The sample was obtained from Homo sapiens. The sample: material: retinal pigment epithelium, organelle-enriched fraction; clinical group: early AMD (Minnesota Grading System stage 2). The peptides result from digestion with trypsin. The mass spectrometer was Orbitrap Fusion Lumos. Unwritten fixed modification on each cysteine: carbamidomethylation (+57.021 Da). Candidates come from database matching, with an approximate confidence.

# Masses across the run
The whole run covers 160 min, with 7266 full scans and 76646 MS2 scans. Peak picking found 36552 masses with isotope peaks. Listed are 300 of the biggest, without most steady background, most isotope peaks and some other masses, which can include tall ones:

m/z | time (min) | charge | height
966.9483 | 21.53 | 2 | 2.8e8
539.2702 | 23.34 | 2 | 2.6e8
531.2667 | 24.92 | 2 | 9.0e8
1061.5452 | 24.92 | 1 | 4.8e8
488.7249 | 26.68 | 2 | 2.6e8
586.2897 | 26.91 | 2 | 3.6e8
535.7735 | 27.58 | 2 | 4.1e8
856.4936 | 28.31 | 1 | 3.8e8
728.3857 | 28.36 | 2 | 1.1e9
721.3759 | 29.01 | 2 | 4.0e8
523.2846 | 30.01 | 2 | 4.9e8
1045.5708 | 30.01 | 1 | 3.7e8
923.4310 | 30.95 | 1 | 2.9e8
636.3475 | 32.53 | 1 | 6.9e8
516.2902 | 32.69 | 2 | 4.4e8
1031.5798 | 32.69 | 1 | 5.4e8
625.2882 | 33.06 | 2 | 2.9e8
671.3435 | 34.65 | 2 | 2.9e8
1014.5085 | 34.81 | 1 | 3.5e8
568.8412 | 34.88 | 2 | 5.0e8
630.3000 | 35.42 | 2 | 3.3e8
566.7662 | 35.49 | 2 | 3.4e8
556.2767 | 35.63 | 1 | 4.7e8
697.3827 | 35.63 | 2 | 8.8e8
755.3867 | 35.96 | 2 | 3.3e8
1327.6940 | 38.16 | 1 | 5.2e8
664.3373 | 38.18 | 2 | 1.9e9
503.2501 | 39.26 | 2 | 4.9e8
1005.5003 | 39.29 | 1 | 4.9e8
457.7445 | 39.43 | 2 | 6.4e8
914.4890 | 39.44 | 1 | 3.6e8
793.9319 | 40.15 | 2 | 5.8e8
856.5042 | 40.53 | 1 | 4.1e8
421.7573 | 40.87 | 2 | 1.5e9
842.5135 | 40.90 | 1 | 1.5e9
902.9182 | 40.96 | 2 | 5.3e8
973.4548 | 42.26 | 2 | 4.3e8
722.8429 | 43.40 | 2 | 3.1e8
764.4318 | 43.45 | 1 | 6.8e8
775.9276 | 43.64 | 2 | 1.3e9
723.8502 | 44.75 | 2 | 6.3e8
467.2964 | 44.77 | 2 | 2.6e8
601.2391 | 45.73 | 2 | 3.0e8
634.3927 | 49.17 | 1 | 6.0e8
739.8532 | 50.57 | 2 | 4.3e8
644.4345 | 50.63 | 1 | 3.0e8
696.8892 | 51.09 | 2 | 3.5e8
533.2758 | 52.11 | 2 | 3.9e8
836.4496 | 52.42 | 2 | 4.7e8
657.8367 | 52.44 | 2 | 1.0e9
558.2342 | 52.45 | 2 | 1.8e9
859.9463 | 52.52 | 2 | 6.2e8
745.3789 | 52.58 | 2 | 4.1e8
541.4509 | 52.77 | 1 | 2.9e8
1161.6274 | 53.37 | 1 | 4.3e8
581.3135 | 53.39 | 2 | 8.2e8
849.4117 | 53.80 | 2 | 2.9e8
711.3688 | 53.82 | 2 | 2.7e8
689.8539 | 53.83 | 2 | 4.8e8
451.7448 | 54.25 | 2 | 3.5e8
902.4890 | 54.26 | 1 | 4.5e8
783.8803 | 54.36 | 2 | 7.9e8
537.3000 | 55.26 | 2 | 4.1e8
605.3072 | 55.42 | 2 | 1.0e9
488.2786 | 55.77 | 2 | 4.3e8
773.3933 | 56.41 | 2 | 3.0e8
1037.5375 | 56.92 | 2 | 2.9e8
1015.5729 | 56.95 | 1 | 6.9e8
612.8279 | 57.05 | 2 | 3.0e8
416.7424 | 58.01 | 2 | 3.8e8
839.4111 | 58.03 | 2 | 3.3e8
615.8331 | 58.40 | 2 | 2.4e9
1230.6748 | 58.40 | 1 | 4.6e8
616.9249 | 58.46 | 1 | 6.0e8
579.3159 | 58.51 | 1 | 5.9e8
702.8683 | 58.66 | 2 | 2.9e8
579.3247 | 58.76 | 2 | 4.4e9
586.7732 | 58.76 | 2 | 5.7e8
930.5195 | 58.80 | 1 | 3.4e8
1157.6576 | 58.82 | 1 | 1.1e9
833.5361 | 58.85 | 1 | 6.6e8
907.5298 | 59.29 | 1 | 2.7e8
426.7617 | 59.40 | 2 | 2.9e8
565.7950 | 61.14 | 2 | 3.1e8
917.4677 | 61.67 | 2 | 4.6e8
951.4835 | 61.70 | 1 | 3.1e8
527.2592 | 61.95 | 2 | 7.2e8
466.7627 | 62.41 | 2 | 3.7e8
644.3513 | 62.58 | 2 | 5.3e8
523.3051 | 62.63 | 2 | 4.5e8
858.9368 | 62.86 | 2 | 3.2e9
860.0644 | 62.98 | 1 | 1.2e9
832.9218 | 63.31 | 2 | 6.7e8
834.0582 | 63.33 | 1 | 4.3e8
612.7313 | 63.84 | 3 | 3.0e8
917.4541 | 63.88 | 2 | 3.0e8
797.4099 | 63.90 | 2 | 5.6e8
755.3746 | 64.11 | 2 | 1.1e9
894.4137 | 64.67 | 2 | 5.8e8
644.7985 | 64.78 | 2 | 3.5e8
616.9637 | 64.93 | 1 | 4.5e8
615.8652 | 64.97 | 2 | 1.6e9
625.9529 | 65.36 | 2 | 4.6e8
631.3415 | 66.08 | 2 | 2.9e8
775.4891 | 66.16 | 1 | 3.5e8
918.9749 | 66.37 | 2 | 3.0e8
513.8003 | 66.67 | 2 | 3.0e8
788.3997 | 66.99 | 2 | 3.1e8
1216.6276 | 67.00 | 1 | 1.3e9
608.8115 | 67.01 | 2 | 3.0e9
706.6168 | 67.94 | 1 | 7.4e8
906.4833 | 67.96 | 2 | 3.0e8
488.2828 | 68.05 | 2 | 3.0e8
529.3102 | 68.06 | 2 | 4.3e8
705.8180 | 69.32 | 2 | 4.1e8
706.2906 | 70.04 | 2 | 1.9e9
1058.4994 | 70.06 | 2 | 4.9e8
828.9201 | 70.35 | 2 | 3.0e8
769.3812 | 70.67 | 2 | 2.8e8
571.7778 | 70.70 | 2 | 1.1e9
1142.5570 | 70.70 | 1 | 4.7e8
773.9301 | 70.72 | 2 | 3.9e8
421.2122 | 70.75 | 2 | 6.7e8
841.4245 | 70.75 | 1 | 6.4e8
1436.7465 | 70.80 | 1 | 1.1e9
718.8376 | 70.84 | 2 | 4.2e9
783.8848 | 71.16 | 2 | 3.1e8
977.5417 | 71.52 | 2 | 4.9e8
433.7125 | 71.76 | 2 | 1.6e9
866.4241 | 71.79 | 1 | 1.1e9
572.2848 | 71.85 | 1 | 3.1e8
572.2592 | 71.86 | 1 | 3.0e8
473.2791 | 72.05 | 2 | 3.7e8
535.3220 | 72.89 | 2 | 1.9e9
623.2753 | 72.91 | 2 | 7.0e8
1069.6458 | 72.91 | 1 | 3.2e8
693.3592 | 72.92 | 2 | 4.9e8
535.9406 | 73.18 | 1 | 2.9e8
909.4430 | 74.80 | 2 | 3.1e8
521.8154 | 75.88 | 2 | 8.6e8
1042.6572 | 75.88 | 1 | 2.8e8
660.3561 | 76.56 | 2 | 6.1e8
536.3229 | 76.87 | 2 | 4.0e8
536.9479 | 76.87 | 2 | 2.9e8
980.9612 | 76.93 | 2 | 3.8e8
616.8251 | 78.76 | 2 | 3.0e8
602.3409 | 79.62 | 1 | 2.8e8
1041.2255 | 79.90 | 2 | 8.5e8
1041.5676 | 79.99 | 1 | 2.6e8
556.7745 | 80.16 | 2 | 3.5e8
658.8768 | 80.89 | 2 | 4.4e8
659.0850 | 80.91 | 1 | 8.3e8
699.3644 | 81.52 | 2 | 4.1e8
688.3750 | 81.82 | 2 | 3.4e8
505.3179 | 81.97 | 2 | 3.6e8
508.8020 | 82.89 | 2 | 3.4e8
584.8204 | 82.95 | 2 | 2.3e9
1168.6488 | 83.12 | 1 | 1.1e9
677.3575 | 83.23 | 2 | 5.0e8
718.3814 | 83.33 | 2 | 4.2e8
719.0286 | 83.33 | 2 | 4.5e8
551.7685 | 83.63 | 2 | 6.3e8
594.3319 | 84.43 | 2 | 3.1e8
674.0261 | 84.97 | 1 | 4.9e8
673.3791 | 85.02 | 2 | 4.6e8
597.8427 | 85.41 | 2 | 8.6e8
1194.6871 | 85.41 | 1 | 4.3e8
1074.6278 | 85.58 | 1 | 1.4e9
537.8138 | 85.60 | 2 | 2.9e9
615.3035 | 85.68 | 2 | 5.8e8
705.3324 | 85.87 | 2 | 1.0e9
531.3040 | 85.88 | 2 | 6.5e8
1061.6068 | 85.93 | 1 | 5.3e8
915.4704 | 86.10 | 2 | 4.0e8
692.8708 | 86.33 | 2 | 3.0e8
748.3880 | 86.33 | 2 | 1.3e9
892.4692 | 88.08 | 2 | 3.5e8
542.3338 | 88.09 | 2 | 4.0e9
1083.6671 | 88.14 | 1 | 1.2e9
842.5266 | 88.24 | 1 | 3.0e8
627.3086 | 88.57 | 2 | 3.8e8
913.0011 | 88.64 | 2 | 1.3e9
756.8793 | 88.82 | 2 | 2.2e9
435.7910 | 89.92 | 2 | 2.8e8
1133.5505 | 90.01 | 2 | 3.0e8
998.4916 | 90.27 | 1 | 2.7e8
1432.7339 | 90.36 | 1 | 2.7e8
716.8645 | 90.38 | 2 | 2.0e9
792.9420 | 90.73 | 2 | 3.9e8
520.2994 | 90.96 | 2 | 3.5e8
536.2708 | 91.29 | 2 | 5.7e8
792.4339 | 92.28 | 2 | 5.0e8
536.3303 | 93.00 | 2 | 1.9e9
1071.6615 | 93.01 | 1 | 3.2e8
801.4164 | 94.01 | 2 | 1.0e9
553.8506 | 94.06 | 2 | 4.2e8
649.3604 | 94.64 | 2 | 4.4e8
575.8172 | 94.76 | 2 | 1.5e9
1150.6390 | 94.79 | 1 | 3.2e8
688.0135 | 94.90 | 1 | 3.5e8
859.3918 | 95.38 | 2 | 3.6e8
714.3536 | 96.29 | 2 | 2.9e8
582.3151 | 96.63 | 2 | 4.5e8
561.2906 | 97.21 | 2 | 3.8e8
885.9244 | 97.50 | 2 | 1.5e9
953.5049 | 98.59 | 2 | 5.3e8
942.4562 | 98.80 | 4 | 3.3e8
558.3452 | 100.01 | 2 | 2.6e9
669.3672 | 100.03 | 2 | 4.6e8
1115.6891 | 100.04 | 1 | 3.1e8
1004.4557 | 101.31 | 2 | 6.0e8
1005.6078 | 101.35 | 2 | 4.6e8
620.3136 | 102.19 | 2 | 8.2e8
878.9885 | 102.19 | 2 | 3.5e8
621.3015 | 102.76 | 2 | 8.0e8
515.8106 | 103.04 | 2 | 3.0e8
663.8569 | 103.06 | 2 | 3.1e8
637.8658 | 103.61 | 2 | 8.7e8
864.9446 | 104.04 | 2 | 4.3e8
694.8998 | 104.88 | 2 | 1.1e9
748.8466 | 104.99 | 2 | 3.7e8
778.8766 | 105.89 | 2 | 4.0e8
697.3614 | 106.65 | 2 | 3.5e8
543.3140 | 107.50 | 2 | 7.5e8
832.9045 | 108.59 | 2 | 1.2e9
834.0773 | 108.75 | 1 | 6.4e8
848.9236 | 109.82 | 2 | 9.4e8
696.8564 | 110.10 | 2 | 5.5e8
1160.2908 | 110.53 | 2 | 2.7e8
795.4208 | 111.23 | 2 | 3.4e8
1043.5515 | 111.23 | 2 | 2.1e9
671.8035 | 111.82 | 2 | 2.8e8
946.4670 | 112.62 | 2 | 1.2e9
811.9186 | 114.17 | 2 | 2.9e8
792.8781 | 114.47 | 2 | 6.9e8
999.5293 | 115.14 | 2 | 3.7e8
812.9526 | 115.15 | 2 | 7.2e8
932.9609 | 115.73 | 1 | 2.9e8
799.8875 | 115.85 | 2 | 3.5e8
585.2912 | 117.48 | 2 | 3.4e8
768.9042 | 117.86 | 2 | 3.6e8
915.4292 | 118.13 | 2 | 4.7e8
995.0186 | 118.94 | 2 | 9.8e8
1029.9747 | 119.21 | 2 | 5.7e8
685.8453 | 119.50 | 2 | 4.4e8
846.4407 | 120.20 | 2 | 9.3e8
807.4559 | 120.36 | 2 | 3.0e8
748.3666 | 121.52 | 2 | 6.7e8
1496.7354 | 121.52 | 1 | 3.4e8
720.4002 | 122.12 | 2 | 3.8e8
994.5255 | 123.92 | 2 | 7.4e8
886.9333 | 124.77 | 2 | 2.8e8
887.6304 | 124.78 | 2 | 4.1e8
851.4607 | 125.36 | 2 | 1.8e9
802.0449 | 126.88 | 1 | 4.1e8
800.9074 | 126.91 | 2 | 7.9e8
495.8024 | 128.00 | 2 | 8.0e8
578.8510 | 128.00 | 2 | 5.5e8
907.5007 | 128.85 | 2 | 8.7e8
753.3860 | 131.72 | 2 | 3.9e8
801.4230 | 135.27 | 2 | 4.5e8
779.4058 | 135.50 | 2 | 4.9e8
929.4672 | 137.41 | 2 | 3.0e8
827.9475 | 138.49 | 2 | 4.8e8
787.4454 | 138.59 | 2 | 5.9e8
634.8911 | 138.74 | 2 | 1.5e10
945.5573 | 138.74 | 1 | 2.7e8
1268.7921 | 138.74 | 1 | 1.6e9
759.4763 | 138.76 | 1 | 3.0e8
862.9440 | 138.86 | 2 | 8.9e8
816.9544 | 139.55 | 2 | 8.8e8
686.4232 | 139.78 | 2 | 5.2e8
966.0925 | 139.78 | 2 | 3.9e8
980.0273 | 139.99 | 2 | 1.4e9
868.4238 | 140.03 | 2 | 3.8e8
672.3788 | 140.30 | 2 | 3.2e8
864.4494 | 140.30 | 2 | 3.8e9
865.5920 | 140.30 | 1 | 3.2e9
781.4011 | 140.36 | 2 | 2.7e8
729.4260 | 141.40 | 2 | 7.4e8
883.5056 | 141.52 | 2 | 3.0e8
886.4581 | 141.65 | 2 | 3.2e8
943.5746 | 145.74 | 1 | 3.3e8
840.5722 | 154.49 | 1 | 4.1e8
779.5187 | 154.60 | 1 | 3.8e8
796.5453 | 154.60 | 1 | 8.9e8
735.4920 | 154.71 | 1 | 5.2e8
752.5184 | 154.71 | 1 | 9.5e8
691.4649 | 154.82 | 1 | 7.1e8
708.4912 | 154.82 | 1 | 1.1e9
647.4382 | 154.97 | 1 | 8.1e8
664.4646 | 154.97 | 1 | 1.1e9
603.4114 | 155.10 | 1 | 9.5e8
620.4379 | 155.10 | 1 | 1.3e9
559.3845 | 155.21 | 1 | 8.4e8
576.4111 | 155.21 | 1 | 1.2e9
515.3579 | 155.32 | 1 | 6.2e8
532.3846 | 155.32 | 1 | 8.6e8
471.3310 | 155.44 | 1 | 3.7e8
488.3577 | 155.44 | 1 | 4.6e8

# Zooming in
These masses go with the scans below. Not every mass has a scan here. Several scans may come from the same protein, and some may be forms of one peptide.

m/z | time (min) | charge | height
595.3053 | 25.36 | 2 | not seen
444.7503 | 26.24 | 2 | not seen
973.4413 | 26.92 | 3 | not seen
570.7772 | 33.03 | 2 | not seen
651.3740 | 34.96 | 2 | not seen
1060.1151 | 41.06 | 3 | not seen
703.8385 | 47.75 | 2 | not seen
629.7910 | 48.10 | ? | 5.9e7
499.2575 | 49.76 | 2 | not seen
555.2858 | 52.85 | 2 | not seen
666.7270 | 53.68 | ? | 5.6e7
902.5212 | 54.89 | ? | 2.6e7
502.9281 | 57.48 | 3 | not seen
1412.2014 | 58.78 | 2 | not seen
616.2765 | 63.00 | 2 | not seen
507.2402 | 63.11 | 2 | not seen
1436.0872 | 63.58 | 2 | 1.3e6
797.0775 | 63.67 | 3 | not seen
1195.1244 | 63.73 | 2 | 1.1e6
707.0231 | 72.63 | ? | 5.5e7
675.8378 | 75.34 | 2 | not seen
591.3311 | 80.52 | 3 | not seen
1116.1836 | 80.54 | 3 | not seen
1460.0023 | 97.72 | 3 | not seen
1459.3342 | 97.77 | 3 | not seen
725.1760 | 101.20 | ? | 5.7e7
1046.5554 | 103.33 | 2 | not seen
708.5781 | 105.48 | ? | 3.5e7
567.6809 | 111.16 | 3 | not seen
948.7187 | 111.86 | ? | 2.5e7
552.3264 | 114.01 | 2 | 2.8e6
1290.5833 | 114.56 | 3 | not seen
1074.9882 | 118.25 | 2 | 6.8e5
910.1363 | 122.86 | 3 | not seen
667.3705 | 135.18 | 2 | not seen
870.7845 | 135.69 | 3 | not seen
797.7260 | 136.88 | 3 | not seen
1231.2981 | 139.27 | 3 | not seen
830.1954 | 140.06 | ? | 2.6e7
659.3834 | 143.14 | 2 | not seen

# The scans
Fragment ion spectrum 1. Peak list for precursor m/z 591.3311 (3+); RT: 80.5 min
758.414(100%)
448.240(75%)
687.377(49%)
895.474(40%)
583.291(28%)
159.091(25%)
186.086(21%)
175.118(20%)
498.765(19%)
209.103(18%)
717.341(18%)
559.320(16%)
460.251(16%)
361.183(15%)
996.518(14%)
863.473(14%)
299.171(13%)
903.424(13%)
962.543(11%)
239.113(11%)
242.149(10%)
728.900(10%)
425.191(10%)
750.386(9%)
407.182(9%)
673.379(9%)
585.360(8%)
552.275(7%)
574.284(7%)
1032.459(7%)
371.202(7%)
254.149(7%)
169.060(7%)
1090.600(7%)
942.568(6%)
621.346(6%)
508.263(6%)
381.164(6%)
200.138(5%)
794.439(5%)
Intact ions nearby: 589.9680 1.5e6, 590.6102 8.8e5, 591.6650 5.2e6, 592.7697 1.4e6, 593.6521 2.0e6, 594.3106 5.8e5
Candidate: ANLQAALQVLELHHSK
Confidence: 99%
Peak labels:
  371.202 y3
  508.263 y4
  621.346 y5
  750.386 y6
  863.473 y7
  962.543 y8
  1090.600 y9
  673.379 y12²⁺
  186.086 b2
  299.171 b3
  728.900 y13-NH3²⁺
  169.060 b2-NH3
  552.275 b6-NH3

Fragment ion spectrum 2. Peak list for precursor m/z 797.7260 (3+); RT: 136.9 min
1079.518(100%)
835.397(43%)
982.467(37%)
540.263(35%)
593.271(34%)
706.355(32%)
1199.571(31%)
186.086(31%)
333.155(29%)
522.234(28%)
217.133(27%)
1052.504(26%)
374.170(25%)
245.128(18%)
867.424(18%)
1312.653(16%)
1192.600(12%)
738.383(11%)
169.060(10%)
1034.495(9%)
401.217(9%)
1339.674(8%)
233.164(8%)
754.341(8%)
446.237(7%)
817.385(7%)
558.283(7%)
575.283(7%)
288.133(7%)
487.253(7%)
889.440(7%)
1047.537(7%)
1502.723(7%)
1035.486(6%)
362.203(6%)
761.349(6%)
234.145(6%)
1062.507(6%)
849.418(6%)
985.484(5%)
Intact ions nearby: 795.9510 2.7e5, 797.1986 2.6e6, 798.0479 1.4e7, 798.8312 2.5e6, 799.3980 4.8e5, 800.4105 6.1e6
Candidate: ANFIEADKYFLPFELACQSK
Confidence: 99%
Peak labels:
  234.145 y2
  362.203 y3
  522.234 y4
  593.271 y5
  706.355 y6
  835.397 y7
  982.467 y8
  1079.518 y9
  540.263 y9²⁺
  1192.600 y10
  1339.674 y11
  1502.723 y12
  186.086 b2
  333.155 b3
  446.237 b4
  575.283 b5
  761.349 b7
  889.440 b8
  1052.504 b9
  1199.571 b10
  1312.653 b11
  288.133 y5-H2O²⁺
  817.385 y7-H2O
  169.060 b2-NH3
  1034.495 b9-H2O
  1035.486 b9-NH3
  217.133 int PF-CO
  245.128 int PF
  374.170 int PFE
  487.253 int LPFE

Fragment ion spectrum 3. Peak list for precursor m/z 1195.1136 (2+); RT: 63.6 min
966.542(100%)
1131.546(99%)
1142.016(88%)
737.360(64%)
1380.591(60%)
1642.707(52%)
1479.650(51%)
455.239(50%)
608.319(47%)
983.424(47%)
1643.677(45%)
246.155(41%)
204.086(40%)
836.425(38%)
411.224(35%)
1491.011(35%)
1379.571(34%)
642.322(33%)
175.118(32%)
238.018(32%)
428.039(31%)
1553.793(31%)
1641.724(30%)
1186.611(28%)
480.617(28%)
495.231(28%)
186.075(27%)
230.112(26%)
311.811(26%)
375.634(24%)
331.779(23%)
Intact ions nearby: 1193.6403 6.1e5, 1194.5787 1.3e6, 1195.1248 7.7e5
Candidate: TQQHLEVTKVDVETELQTYK
Confidence: 90%
Peak labels:
  411.224 y3
  1553.793 y13
  230.112 b2
  495.231 b4
  608.319 b5
  737.360 b6
  836.425 b7
  1186.611 p-NH3²⁺

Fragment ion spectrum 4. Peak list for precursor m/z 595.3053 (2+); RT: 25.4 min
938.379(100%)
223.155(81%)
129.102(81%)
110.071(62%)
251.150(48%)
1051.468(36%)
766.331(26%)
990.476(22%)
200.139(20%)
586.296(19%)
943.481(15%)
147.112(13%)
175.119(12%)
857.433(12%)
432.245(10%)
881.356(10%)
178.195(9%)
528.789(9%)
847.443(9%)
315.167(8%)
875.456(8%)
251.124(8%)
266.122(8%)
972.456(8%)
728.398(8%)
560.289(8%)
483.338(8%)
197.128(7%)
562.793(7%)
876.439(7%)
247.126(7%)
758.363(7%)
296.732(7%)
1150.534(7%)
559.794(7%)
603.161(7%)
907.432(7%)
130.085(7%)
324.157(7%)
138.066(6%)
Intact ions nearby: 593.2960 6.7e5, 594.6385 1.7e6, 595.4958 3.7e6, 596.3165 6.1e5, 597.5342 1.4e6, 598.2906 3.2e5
Candidate: KADGALTQEEK
Confidence: 65%
Lower-ranked matches: something unlisted (prob. 35%)
Peak labels:
  147.112 y1
  875.456 y8
  990.476 y9
  200.139 b2
  315.167 b3
  129.102 y1-H2O
  130.085 y1-NH3
  857.433 y8-H2O
  972.456 y9-H2O
  586.296 p-H2O²⁺

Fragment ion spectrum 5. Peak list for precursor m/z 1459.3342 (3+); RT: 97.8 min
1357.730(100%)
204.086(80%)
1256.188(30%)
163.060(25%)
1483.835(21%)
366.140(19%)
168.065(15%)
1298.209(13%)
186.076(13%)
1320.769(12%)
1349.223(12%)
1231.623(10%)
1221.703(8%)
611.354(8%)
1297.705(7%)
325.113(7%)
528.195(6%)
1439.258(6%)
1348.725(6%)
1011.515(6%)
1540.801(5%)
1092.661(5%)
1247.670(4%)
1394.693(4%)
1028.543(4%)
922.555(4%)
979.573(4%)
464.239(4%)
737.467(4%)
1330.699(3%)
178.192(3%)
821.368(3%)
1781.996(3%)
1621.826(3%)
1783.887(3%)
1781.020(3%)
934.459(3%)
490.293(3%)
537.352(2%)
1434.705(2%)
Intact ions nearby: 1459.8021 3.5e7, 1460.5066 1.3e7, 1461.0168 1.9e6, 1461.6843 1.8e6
Candidate: ARPVITVNAGLEVYPSILNQDN[Glycan:HexNAc2Hex9]K
Confidence: 90%
Peak labels:
  1028.543 y9
  537.352 b5
  737.467 b7
  922.555 b9
  979.573 b10
  490.293 b10²⁺
  1092.661 b11
  1221.703 b12
  611.354 b12²⁺
  1320.769 b13
  1483.835 b14
  1781.020 b17
  1011.515 y9-NH3
  168.065 HexNAc-2H2O oxonium
  186.076 HexNAc-H2O oxonium
  204.086 HexNAc oxonium
  366.140 HexHexNAc oxonium
  528.195 Hex2HexNAc oxonium
  1256.188 Y0²⁺
  1357.730 Y1²⁺

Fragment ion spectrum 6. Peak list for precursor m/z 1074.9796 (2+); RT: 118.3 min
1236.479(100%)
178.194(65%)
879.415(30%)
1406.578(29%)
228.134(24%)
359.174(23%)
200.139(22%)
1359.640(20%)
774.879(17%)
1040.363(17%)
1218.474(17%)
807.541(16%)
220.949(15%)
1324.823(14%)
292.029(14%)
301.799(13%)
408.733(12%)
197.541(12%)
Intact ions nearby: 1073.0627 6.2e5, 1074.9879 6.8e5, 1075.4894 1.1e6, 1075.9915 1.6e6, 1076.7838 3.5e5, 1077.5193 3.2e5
Candidate: NLMAEALGIPVTDHTYEDC
Confidence: 90%
Peak labels:
  1040.363 y8
  1236.479 y10
  1406.578 y12
  228.134 b2
  359.174 b3
  1218.474 y10-H2O
  200.139 a2

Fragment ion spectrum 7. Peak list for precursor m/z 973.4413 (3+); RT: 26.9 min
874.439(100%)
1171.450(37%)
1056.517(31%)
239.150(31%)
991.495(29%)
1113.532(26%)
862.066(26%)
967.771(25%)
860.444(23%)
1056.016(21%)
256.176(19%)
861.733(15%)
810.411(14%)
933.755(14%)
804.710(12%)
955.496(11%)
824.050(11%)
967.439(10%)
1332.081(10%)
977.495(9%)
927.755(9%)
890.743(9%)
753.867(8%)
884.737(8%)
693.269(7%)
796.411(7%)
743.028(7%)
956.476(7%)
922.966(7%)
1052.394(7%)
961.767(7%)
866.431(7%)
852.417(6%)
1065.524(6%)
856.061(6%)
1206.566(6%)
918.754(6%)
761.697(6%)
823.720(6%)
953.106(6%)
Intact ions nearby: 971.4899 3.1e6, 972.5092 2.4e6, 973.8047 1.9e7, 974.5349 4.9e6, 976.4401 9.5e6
Candidate: VRPPQEEQEREQLQPHEN[Deamidated]GEGNSET
Confidence: 90%
Peak labels:
  693.269 y7
  1171.450 y11
  1332.081 y23²⁺
  256.176 b2
  753.867 b12²⁺
  810.411 b13²⁺
  874.439 b14²⁺
  922.966 b15²⁺
  991.495 b16²⁺
  1056.016 b17²⁺
  1113.532 b18²⁺
  1206.566 b20²⁺
  239.150 b2-NH3
  967.439 p-H2O³⁺
  967.771 p-NH3³⁺
  1056.517 b17²⁺ iso1

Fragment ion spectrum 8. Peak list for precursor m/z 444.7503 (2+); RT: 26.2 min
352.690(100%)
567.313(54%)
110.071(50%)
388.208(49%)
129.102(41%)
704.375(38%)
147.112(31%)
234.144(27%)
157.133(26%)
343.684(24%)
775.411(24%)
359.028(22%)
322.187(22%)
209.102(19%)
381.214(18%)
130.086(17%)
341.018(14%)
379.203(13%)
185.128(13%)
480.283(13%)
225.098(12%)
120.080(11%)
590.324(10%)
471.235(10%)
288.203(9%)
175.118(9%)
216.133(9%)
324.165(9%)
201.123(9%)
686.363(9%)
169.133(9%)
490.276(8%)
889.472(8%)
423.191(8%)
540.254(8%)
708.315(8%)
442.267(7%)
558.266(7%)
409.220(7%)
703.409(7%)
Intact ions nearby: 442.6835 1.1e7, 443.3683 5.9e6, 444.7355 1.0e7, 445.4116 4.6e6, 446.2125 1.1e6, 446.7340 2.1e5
Candidate: IAHSVFSK
Confidence: 99%
Peak labels:
  147.112 y1
  234.144 y2
  381.214 y3
  480.283 y4
  567.313 y5
  704.375 y6
  352.690 y6²⁺
  775.411 y7
  388.208 y7²⁺
  185.128 b2
  322.187 b3
  409.220 b4
  129.102 y1-H2O
  130.086 y1-NH3
  216.133 y2-H2O
  686.363 y6-H2O
  343.684 y6-H2O²⁺
  379.203 y7-H2O²⁺
  490.276 b5-H2O
  157.133 a2
  209.102 int AH
  225.098 int HS
  324.165 int HSV
  471.235 int HSVF
  110.071 H immonium
  120.080 F immonium

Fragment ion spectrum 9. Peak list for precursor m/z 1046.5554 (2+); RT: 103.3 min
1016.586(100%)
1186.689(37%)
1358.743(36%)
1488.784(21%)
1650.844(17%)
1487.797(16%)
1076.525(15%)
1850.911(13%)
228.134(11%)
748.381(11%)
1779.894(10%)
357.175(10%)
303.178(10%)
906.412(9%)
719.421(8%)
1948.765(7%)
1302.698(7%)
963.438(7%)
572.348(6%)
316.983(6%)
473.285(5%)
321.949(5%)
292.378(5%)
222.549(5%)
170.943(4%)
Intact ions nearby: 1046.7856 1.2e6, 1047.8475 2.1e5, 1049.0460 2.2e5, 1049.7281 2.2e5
Candidate: IKAEYEGDGIPTVFVAVAGR
Confidence: 99%
Peak labels:
  303.178 y3
  473.285 y5
  572.348 y6
  719.421 y7
  1016.586 y10
  1186.689 y12
  1358.743 y14
  1487.797 y15
  1650.844 y16
  1779.894 y17
  1850.911 y18
  906.412 b8
  963.438 b9
  1076.525 b10
  228.134 int VAG

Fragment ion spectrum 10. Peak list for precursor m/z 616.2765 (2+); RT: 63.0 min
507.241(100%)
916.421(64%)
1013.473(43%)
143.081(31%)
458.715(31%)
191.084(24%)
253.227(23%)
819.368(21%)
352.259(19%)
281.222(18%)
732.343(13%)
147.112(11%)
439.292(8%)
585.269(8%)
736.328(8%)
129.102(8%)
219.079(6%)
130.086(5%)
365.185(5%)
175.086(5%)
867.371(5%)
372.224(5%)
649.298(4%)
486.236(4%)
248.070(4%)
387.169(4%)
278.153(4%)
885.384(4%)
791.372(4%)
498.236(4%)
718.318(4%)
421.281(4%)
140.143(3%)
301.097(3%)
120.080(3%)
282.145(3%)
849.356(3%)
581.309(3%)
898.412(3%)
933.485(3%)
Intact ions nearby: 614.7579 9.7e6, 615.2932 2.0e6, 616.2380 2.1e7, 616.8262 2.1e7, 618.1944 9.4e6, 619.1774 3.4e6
Candidate: SMPPSFGYSMK
Confidence: 99%
Peak labels:
  147.112 y1
  278.153 y2
  365.185 y3
  585.269 y5
  732.343 y6
  819.368 y7
  916.421 y8
  458.715 y8²⁺
  1013.473 y9
  507.241 y9²⁺
  219.079 b2
  867.371 b8
  129.102 y1-H2O
  130.086 y1-NH3
  898.412 y8-H2O
  498.236 y9-H2O²⁺
  849.356 b8-H2O
  191.084 a2
  282.145 int PPS
  486.236 int PPSFG
  649.298 int PPSFGY
  120.080 F immonium

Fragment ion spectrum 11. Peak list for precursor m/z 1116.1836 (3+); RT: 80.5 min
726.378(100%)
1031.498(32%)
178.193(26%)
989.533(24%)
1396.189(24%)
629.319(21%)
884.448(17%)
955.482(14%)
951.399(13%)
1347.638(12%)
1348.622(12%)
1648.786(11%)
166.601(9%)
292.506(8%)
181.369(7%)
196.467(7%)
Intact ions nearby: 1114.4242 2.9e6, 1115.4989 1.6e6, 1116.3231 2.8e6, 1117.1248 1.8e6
Candidate: RCSVTSMESTVSSGTQTTVQDDPEQFEVIK
Confidence: 60%
Lower-ranked matches: something unlisted (prob. 40%)
Peak labels:
  989.533 y8
  1347.638 y11
  1648.786 y14
  951.399 b8

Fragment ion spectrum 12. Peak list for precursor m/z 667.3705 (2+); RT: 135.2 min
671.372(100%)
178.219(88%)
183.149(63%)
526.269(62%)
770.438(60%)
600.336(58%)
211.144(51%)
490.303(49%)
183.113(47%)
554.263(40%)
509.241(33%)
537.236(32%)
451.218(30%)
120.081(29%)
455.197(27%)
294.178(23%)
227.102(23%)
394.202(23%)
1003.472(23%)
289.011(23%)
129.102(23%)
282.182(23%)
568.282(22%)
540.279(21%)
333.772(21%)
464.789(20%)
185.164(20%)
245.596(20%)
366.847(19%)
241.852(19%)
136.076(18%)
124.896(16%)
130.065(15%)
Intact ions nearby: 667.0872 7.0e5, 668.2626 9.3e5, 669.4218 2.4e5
Candidate: [Gln->pyro-Glu]-QLEPLVAPLADGK
Confidence: 90%
Peak labels:
  600.336 y6
  671.372 y7
  770.438 y8
  451.218 b4
  129.102 y1-H2O
  282.182 int APL

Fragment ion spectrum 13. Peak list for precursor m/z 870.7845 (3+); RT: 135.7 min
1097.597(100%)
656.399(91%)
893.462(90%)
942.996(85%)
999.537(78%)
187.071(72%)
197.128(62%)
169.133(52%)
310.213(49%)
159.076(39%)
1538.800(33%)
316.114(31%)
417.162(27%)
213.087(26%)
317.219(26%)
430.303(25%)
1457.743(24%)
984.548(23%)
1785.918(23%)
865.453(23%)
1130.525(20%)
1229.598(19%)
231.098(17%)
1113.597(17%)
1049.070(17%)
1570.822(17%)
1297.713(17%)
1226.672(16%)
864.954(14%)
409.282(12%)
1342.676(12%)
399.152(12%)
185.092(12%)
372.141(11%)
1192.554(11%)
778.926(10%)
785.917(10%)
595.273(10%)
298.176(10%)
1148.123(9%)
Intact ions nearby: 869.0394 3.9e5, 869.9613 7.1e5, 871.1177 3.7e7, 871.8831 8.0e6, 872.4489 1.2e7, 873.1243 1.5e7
Candidate: GEETPVIVGSALCALEGRDPELGLK
Confidence: 99%
Peak labels:
  317.219 y3
  430.303 y4
  656.399 y6
  984.548 y9
  1113.597 y10
  1226.672 y11
  1297.713 y12
  1457.743 y13
  1570.822 y14
  785.917 y14²⁺
  864.954 y16²⁺
  1785.918 y17
  893.462 y17²⁺
  942.996 y18²⁺
  999.537 y19²⁺
  1049.070 y20²⁺
  1097.597 y21²⁺
  1148.123 y22²⁺
  187.071 b2
  316.114 b3
  417.162 b4
  399.152 b4-H2O
  595.273 b6-H2O
  159.076 a2
  169.133 int PV-CO
  185.092 int DP-CO
  197.128 int PV
  213.087 int DP
  231.098 int ET
  298.176 int TPV
  310.213 int PVI
  409.282 int PVIV
  865.453 y16²⁺ iso1

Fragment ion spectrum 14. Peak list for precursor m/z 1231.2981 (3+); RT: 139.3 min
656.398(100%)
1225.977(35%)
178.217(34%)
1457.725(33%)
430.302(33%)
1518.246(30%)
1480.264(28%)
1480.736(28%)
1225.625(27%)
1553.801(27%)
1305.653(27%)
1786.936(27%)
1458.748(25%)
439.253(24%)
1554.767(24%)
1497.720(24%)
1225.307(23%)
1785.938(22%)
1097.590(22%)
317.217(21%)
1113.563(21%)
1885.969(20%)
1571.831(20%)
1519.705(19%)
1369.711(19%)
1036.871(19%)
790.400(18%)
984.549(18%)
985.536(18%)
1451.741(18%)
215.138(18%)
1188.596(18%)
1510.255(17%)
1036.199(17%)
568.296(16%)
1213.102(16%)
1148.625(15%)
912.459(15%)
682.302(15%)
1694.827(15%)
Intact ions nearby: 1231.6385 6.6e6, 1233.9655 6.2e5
Candidate: ELLTEFGYKGEETPVIVGSALCALEGR[Deamidated]DPELGLK
Confidence: 40%
Lower-ranked matches: something unlisted (prob. 60%)
Peak labels:
  317.217 y3
  430.302 y4
  656.398 y6
  985.536 y9
  1458.748 y13
  1571.831 y14
  1786.936 y17
  1885.969 y18
  1148.625 y22²⁺
  1451.741 y27²⁺
  1480.264 y28²⁺
  1553.801 y29²⁺
  790.400 b7
  1497.720 b13
  1554.767 y14-NH3
  439.253 b4-H2O
  568.296 b5-H2O
  1188.596 b22-H2O²⁺
  1510.255 b28-NH3²⁺
  215.138 a2
  1225.307 p-H2O³⁺
  1225.625 p-NH3³⁺

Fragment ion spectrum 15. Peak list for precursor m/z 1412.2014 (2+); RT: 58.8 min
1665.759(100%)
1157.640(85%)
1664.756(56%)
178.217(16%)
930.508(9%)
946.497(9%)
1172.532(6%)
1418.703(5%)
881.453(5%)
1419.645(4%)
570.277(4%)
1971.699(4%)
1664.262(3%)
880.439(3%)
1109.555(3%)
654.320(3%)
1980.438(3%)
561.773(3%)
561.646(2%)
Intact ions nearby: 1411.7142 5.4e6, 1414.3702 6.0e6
Candidate: no peptide assigned

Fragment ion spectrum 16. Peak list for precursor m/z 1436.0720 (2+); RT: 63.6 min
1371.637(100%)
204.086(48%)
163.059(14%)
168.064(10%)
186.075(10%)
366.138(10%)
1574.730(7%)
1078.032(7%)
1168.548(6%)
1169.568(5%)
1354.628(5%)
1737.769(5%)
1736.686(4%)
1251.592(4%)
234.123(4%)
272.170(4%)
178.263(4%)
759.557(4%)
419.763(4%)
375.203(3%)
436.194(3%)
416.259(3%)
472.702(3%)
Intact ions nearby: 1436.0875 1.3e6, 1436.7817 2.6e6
Candidate: NFIIN[Glycan:HexNAc2Hex8]MTCR
Confidence: 90%
Peak labels:
  436.194 y3
  375.203 b3
  234.123 a2
  168.064 HexNAc-2H2O oxonium
  186.075 HexNAc-H2O oxonium
  204.086 HexNAc oxonium
  366.138 HexHexNAc oxonium
  1168.548 Y0
  1371.637 Y1
  1574.730 Y2

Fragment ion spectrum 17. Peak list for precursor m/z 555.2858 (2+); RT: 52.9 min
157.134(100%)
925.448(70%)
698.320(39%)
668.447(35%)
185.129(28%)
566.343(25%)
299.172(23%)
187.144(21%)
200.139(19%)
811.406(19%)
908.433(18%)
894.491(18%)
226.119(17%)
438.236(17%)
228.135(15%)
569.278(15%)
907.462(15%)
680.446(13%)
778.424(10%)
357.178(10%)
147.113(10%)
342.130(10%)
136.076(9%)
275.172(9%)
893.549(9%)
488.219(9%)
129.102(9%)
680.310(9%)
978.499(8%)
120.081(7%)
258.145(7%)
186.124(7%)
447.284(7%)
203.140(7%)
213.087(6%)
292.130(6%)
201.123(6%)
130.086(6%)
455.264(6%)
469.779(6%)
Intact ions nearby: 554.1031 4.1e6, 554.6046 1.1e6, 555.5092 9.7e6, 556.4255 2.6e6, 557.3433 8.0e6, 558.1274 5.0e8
Candidate: AINIEMYQK
Confidence: 99%
Peak labels:
  147.113 y1
  275.172 y2
  438.236 y3
  569.278 y4
  698.320 y5
  811.406 y6
  925.448 y7
  185.129 b2
  299.172 b3
  129.102 y1-H2O
  130.086 y1-NH3
  258.145 y2-NH3
  680.310 y5-H2O
  157.134 a2
  200.139 int IN-CO
  228.135 int IN
  292.130 int YQ
  357.178 int NIE
  488.219 int NIEM
  136.076 Y immonium

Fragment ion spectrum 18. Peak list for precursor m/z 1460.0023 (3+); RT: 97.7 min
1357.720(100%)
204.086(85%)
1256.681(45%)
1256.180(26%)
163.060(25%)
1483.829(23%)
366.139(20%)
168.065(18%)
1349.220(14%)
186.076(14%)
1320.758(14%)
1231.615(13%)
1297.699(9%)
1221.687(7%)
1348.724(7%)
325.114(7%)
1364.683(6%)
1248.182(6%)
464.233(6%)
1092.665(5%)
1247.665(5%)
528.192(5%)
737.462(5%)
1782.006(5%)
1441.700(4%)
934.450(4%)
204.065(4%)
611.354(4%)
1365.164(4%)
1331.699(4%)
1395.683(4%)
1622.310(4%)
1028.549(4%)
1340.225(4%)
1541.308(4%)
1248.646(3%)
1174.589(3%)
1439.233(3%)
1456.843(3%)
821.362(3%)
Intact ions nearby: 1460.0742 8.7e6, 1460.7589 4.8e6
Candidate: ARPVITVNAGLEVYPSILNQDN[Glycan:HexNAc2Hex9]K isolated at M+2
Confidence: 90%
Peak labels:
  1028.549 y9
  737.462 b7
  1092.665 b11
  1221.687 b12
  611.354 b12²⁺
  1320.758 b13
  1483.829 b14
  1174.589 y10-NH3
  168.065 HexNAc-2H2O oxonium
  186.076 HexNAc-H2O oxonium
  204.086 HexNAc oxonium
  366.139 HexHexNAc oxonium
  528.192 Hex2HexNAc oxonium
  1256.180 Y0²⁺
  1357.720 Y1²⁺
  1256.681 Y0²⁺ iso1

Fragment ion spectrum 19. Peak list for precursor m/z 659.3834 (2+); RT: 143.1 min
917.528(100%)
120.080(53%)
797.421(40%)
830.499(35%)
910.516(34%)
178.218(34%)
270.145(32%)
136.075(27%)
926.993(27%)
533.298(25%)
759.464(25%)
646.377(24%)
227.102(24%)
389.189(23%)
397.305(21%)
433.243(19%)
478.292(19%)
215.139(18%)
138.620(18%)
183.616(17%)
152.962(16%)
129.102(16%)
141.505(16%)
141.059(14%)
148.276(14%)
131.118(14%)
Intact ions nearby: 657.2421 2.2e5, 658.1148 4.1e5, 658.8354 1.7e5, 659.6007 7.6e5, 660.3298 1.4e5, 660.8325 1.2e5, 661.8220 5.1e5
Candidate: SSLLSALLGELSK
Confidence: 90%
Peak labels:
  533.298 y5
  646.377 y6
  759.464 y7
  830.499 y8
  917.528 y9
  129.102 y1-H2O
  270.145 b3-H2O

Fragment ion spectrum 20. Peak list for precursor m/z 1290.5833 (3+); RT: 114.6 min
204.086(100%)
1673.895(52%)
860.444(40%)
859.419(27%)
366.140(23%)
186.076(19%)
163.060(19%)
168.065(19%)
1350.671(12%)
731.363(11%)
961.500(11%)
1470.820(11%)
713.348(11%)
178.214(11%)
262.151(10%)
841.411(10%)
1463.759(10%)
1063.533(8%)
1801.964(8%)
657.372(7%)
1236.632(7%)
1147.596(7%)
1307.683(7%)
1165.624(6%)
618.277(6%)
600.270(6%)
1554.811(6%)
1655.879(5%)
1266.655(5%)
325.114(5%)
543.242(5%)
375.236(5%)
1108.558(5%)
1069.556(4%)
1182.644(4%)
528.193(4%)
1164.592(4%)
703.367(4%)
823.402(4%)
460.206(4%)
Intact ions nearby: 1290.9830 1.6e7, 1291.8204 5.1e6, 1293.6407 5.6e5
Candidate: unidentified

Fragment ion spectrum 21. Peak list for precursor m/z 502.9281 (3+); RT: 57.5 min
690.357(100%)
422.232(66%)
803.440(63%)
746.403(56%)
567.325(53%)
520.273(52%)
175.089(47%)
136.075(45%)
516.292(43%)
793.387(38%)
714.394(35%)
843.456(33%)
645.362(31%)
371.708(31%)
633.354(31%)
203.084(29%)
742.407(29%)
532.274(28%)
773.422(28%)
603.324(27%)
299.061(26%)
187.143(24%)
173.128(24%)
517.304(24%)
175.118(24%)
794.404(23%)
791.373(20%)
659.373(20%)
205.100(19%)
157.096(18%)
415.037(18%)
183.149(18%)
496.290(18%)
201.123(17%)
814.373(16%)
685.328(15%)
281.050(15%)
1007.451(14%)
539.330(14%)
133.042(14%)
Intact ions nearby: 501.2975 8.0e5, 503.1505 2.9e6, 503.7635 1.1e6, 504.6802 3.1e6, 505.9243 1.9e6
Candidate: REPLAFCLGTSGAK
Confidence: 90%
Peak labels:
  520.273 y6
  633.354 y7
  793.387 y8
  496.290 b4
  567.325 b5
  714.394 b6
  201.123 y2-NH3
  539.330 a5
  133.042 C(cam) immonium

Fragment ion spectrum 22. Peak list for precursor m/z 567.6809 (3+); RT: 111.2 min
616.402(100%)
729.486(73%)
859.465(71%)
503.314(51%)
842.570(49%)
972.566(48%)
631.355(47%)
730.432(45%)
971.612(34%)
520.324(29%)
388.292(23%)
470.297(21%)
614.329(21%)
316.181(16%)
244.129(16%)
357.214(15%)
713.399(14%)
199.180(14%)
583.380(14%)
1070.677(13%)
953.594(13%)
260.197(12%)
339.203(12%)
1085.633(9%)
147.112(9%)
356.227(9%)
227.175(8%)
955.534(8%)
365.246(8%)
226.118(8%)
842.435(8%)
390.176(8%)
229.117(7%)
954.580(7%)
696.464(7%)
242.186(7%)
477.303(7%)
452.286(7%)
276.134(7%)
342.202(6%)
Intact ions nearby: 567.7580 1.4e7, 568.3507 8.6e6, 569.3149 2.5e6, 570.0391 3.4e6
Candidate: KLNFQVELLLDKLK
Confidence: 99%
Peak labels:
  147.112 y1
  260.197 y2
  388.292 y3
  503.314 y4
  616.402 y5
  729.486 y6
  365.246 y6²⁺
  842.570 y7
  971.612 y8
  1070.677 y9
  242.186 b2
  356.227 b3
  631.355 b5
  316.181 b5²⁺
  859.465 b7
  1085.633 b9
  953.594 y8-H2O
  954.580 y8-NH3
  477.303 y8-H2O²⁺
  339.203 b3-NH3
  614.329 b5-NH3
  713.399 b6-NH3
  842.435 b7-NH3
  199.180 int LL-CO
  227.175 int LL
  229.117 int VE
  244.129 int DK
  276.134 int FQ
  342.202 int VEL
  357.214 int LDK
  390.176 int NFQ
  470.297 int LLDK

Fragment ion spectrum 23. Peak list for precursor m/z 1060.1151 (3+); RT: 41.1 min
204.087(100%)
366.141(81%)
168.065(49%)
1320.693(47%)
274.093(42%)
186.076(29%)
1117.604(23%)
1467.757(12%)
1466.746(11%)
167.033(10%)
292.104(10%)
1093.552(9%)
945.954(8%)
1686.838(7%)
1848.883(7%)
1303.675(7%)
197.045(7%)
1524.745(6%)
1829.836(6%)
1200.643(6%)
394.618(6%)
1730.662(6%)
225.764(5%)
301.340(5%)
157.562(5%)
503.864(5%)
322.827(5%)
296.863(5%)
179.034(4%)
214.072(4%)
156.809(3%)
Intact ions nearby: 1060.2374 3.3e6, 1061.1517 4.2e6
Candidate: no reliable match

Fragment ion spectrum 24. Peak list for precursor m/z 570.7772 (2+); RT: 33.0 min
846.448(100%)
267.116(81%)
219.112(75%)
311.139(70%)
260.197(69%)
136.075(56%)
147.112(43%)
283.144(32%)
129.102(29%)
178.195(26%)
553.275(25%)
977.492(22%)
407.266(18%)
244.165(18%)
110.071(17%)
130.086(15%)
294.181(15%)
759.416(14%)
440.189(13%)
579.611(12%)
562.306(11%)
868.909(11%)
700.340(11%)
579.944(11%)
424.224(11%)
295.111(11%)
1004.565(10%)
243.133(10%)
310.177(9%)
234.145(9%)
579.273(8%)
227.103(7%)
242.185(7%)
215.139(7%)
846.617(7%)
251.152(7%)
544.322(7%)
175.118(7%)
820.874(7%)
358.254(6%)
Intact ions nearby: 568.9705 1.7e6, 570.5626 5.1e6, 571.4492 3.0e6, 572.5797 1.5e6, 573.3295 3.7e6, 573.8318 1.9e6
Candidate: YMSSQHLFK
Confidence: 99%
Peak labels:
  147.112 y1
  294.181 y2
  407.266 y3
  544.322 y4
  759.416 y6
  846.448 y7
  977.492 y8
  295.111 b2
  129.102 y1-H2O
  130.086 y1-NH3
  267.116 a2
  251.152 int HL
  440.189 int SSQH
  110.071 H immonium
  136.075 Y immonium

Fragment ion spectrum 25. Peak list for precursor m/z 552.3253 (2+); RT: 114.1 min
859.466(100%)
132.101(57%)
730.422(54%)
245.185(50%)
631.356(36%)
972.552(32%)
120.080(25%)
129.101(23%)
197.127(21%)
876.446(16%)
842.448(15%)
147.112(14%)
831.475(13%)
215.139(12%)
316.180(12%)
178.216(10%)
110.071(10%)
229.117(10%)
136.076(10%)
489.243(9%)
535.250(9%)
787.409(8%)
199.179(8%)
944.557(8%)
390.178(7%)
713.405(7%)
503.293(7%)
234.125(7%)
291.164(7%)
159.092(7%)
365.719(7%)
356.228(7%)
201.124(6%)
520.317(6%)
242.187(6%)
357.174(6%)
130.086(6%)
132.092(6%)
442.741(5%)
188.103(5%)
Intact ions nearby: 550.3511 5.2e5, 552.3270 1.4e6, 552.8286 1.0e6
Against scan 22, this peptide measures about 597.38 Da lighter. Recurring here: that scan's b2, b3, b5, b5²⁺ and b7. Moved by the same mass: scan 22's y6 to 132.101 (y1 here), y7 to 245.185 (y2 here).
Candidate: KLNFQVELL
Confidence: 99%
Peak labels:
  132.101 y1
  245.185 y2
  242.187 b2
  356.228 b3
  503.293 b4
  631.356 b5
  316.180 b5²⁺
  730.422 b6
  365.719 b6²⁺
  859.466 b7
  972.552 b8
  713.405 b6-NH3
  842.448 b7-NH3
  831.475 a7
  944.557 a8
  201.124 int VE-CO
  229.117 int VE
  357.174 int QVE
  390.178 int NFQ
  489.243 int NFQV
  120.080 F immonium

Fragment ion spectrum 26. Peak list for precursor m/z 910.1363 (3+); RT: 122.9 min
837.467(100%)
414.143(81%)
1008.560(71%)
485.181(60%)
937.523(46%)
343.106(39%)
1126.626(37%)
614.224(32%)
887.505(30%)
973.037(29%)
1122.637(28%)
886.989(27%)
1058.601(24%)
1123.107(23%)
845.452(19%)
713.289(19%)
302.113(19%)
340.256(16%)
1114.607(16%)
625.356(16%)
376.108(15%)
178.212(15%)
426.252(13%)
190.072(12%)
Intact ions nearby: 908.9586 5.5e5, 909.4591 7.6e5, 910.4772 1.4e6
Candidate: CAQ[Ammonia-loss]AAEVAATVPGAGVGNVGLRPPMVPR
Confidence: 40%
Lower-ranked matches: something unlisted (prob. 60%)
Peak labels:
  837.467 y17²⁺
  886.989 y18²⁺
  937.523 y19²⁺
  973.037 y20²⁺
  1008.560 y21²⁺
  343.106 b3
  414.143 b4
  485.181 b5
  614.224 b6
  713.289 b7

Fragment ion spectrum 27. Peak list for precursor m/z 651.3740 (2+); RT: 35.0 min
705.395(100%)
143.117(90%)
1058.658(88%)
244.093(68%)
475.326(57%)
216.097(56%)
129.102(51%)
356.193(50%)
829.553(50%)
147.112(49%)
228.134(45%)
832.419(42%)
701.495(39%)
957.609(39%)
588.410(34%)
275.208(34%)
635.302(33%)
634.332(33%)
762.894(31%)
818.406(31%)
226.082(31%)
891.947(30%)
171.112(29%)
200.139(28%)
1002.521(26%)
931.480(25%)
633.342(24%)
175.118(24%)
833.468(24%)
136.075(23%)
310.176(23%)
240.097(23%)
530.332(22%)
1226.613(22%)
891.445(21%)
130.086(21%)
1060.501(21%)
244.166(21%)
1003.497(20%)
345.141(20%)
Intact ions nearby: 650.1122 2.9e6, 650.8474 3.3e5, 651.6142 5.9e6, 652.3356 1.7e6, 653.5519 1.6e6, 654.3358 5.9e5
Candidate: NETQQIISLKK
Confidence: 99%
Peak labels:
  147.112 y1
  275.208 y2
  475.326 y4
  588.410 y5
  701.495 y6
  829.553 y7
  957.609 y8
  1058.658 y9
  244.093 b2
  345.141 b3
  129.102 y1-H2O
  130.086 y1-NH3
  226.082 b2-H2O
  216.097 a2

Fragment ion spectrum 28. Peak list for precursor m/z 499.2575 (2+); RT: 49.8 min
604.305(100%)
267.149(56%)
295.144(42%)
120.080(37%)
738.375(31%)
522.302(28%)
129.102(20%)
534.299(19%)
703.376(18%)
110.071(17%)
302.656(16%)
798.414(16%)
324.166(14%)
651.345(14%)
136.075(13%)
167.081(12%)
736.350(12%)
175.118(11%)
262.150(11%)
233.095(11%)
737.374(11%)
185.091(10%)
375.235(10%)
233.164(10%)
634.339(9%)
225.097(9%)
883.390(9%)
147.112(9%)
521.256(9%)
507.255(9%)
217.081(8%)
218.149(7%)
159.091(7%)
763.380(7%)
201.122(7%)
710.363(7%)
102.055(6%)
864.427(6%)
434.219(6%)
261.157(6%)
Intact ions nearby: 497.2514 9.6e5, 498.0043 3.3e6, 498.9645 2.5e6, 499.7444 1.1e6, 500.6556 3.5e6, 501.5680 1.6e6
Candidate: FFVPSASSR
Confidence: 99%
Peak labels:
  175.118 y1
  262.150 y2
  507.255 y5
  604.305 y6
  302.656 y6²⁺
  703.376 y7
  295.144 b2
  267.149 a2
  167.081 int PS-H2O
  185.091 int PS
  120.080 F immonium

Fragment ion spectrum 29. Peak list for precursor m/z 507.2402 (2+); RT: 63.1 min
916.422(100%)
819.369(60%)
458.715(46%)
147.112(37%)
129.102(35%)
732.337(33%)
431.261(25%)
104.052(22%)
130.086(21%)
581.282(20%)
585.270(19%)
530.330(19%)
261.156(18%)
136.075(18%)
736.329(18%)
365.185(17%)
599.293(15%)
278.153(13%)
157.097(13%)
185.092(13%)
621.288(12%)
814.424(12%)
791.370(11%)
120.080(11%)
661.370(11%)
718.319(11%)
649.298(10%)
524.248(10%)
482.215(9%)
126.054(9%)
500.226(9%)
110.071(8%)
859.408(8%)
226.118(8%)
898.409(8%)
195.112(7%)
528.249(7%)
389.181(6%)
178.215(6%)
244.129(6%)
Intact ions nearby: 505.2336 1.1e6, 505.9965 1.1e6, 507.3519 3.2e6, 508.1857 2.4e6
Compared with scan 10, the neutral mass is about 218.07 Da lighter. The peaks in common include that scan's y1, y2, y3, y5, y6, y7, y8 and y8²⁺. Shifted by that mass: that scan's b8 to 649.298 (b6 here).
Candidate: PPSFGYSMK
Confidence: 99%
Peak labels:
  147.112 y1
  278.153 y2
  365.185 y3
  528.249 y4
  585.270 y5
  732.337 y6
  819.369 y7
  916.422 y8
  458.715 y8²⁺
  195.112 b2
  649.298 b6
  736.329 b7
  129.102 y1-H2O
  130.086 y1-NH3
  898.409 y8-H2O
  718.319 b7-H2O
  157.097 int PS-CO
  185.092 int PS
  389.181 int PSFG
  104.052 M immonium
  120.080 F immonium
  136.075 Y immonium

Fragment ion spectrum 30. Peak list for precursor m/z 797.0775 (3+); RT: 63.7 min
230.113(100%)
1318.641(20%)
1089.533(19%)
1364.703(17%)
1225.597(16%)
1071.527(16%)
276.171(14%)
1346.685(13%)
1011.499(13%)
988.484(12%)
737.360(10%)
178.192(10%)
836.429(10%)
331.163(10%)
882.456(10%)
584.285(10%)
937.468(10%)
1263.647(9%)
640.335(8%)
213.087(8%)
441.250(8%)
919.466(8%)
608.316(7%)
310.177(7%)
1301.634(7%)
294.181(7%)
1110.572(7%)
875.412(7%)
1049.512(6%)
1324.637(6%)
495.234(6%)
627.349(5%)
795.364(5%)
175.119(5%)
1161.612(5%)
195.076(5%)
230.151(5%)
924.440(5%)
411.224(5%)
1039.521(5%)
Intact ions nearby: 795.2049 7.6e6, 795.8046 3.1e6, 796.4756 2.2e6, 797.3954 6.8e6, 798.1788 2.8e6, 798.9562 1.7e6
The same neutral mass as scan 3, in a different charge state and at about the same time. Recurring here: scan 3's b2, b4, b5, b6, b7 and y3.
Candidate: TQQHLEVTKVDVETELQTYK
Confidence: 99%
Peak labels:
  310.177 y2
  411.224 y3
  882.456 y7
  1011.499 y8
  1110.572 y9
  1225.597 y10
  230.113 b2
  495.234 b4
  608.316 b5
  737.360 b6
  836.429 b7
  937.468 b8
  640.335 b11²⁺
  213.087 b2-NH3
  919.466 b8-H2O
  230.151 int TK

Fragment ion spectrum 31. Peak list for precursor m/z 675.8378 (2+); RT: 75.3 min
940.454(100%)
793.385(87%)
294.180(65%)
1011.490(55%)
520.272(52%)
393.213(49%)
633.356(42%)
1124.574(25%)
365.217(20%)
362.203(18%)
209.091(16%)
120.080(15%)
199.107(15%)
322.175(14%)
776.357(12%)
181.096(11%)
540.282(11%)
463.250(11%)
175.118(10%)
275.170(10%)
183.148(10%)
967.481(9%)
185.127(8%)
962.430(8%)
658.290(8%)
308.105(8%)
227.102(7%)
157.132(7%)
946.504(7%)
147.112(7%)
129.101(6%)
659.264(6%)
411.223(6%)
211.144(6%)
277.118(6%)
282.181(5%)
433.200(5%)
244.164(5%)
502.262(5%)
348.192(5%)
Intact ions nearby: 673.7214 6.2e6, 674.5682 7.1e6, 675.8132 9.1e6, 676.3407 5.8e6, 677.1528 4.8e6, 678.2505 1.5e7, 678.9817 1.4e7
Relative to scan 21, the neutral mass is about 156.10 Da lighter. The peaks in common include scan 21's y6, y7 and y8. Moved by the same mass: scan 21's b5 to 411.223 (b4 here).
Candidate: EPLAFCLGTSGAK
Confidence: 99%
Peak labels:
  147.112 y1
  275.170 y3
  362.203 y4
  463.250 y5
  520.272 y6
  633.356 y7
  793.385 y8
  940.454 y9
  1011.490 y10
  1124.574 y11
  227.102 b2
  411.223 b4
  129.101 y1-H2O
  502.262 y6-H2O
  776.357 y8-NH3
  209.091 b2-H2O
  322.175 b3-H2O
  393.213 b4-H2O
  540.282 b5-H2O
  199.107 a2
  157.132 int LA-CO
  183.148 int PL-CO
  185.127 int LA
  211.144 int PL
  282.181 int PLA
  308.105 int FC
  120.080 F immonium

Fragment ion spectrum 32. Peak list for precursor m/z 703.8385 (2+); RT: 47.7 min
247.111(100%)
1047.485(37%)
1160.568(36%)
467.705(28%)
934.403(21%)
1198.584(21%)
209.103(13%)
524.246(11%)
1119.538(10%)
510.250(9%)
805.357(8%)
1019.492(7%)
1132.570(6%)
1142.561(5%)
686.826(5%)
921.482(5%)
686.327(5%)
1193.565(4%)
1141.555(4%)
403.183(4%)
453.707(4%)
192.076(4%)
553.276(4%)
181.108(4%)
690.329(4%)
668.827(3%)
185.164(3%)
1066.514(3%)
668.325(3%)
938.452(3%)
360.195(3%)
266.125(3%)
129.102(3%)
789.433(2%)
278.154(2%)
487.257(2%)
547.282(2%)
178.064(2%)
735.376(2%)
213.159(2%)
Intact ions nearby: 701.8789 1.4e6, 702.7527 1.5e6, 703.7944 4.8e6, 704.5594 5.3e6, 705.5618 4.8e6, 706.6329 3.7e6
Candidate: VGHSTAHDEIIPM
Confidence: 99%
Peak labels:
  247.111 y2
  360.195 y3
  553.276 b6
  690.329 b7
  805.357 b8
  403.183 b8²⁺
  934.403 b9
  467.705 b9²⁺
  1047.485 b10
  524.246 b10²⁺
  1160.568 b11
  1142.561 b11-H2O
  129.102 a2
  1019.492 a10
  1132.570 a11
  181.108 int AH-CO
  209.103 int AH

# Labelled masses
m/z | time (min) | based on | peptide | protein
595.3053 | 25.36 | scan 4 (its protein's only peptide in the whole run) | KADGALTQEEK (uncertain) | ABCC3, if the peptide is right (rests on one peptide)
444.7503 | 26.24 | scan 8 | IAHSVFSK | SLC27A1
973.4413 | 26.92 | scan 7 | VRPPQEEQEREQLQPHEN[Deamidated]GEGNSET | ITGAV
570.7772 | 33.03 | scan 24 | YMSSQHLFK | ARFGEF2
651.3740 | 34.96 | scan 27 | NETQQIISLKK | RUFY2
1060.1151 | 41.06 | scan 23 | unknown | -
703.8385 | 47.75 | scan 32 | VGHSTAHDEIIPM | MLEC
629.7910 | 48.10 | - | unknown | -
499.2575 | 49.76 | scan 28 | FFVPSASSR | ITGAV
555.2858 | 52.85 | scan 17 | AINIEMYQK | RUFY2
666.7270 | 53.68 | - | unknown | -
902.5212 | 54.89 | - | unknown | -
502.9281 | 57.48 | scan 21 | REPLAFCLGTSGAK | SLC27A1
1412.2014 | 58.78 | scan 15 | unknown | -
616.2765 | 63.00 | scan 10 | SMPPSFGYSMK | ITGAV
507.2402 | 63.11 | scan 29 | PPSFGYSMK | ITGAV
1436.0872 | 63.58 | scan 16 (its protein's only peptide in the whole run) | NFIIN[Glycan:HexNAc2Hex8]MTCR | TM2D3 (rests on one peptide)
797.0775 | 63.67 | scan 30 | TQQHLEVTKVDVETELQTYK | RUFY2
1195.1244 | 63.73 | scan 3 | TQQHLEVTKVDVETELQTYK | RUFY2
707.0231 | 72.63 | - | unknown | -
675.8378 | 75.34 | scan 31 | EPLAFCLGTSGAK | SLC27A1
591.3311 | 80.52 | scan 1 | ANLQAALQVLELHHSK | VPS39
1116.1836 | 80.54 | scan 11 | RCSVTSMESTVSSGTQTTVQDDPEQFEVIK (uncertain) | ARFGEF2, if the peptide is right
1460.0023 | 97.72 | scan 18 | ARPVITVNAGLEVYPSILNQDN[Glycan:HexNAc2Hex9]K isolated at M+2 | ITGAV
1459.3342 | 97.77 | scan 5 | ARPVITVNAGLEVYPSILNQDN[Glycan:HexNAc2Hex9]K | ITGAV
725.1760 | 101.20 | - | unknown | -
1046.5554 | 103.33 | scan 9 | IKAEYEGDGIPTVFVAVAGR | PAICS
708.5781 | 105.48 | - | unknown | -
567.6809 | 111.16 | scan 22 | KLNFQVELLLDKLK | ITGAV
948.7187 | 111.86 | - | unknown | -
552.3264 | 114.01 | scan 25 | KLNFQVELL | ITGAV
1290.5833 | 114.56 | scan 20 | unknown | -
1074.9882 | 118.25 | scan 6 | NLMAEALGIPVTDHTYEDC | LPCAT2
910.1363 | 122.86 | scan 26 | CAQ[Ammonia-loss]AAEVAATVPGAGVGNVGLRPPMVPR (only a guess) | LPCAT2, if the peptide is right
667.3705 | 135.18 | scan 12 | [Gln->pyro-Glu]-QLEPLVAPLADGK | VPS39
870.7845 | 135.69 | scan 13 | GEETPVIVGSALCALEGRDPELGLK | TUFM
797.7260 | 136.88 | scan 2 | ANFIEADKYFLPFELACQSK | ARFGEF2
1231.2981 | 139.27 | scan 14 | ELLTEFGYKGEETPVIVGSALCALEGR[Deamidated]DPELGLK (only a guess) | TUFM, if the peptide is right
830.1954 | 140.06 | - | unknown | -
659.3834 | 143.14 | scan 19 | SSLLSALLGELSK | ABCC6

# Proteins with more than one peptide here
- Scans 1 and 12: 2 peptides of Vam6/Vps39-like protein (VPS39, Q96JC1). These scans cover residues 205-217 and 766-781 of its 886 residues.
- Scans 2 and 24: 2 peptides of Brefeldin A-inhibited guanine nucleotide-exchange protein 2 (ARFGEF2, Q9Y6D5). These scans cover residues 60-79 and 1605-1613 of its 1785 residues. Scan 11 may belong here too.
- Scans 3, 17, 27 and 30: 3 peptides of RUN and FYVE domain-containing protein 2 (RUFY2, Q8WXA3). These scans cover residues 269-288, 359-367 and 475-485 of its 606 residues.
- Scans 5, 7, 10, 18, 22, 25, 28 and 29: 7 peptides of Integrin alpha-V (ITGAV, P06756). These scans cover residues 55-63, 429-439, 467-489, 520-533 and 1024-1048 of its 1048 residues.
- Scans 8, 21 and 31: 3 peptides of Long-chain fatty acid transport protein 1 (SLC27A1, Q6PCB7). These scans cover residues 164-177 and 476-483 of its 646 residues.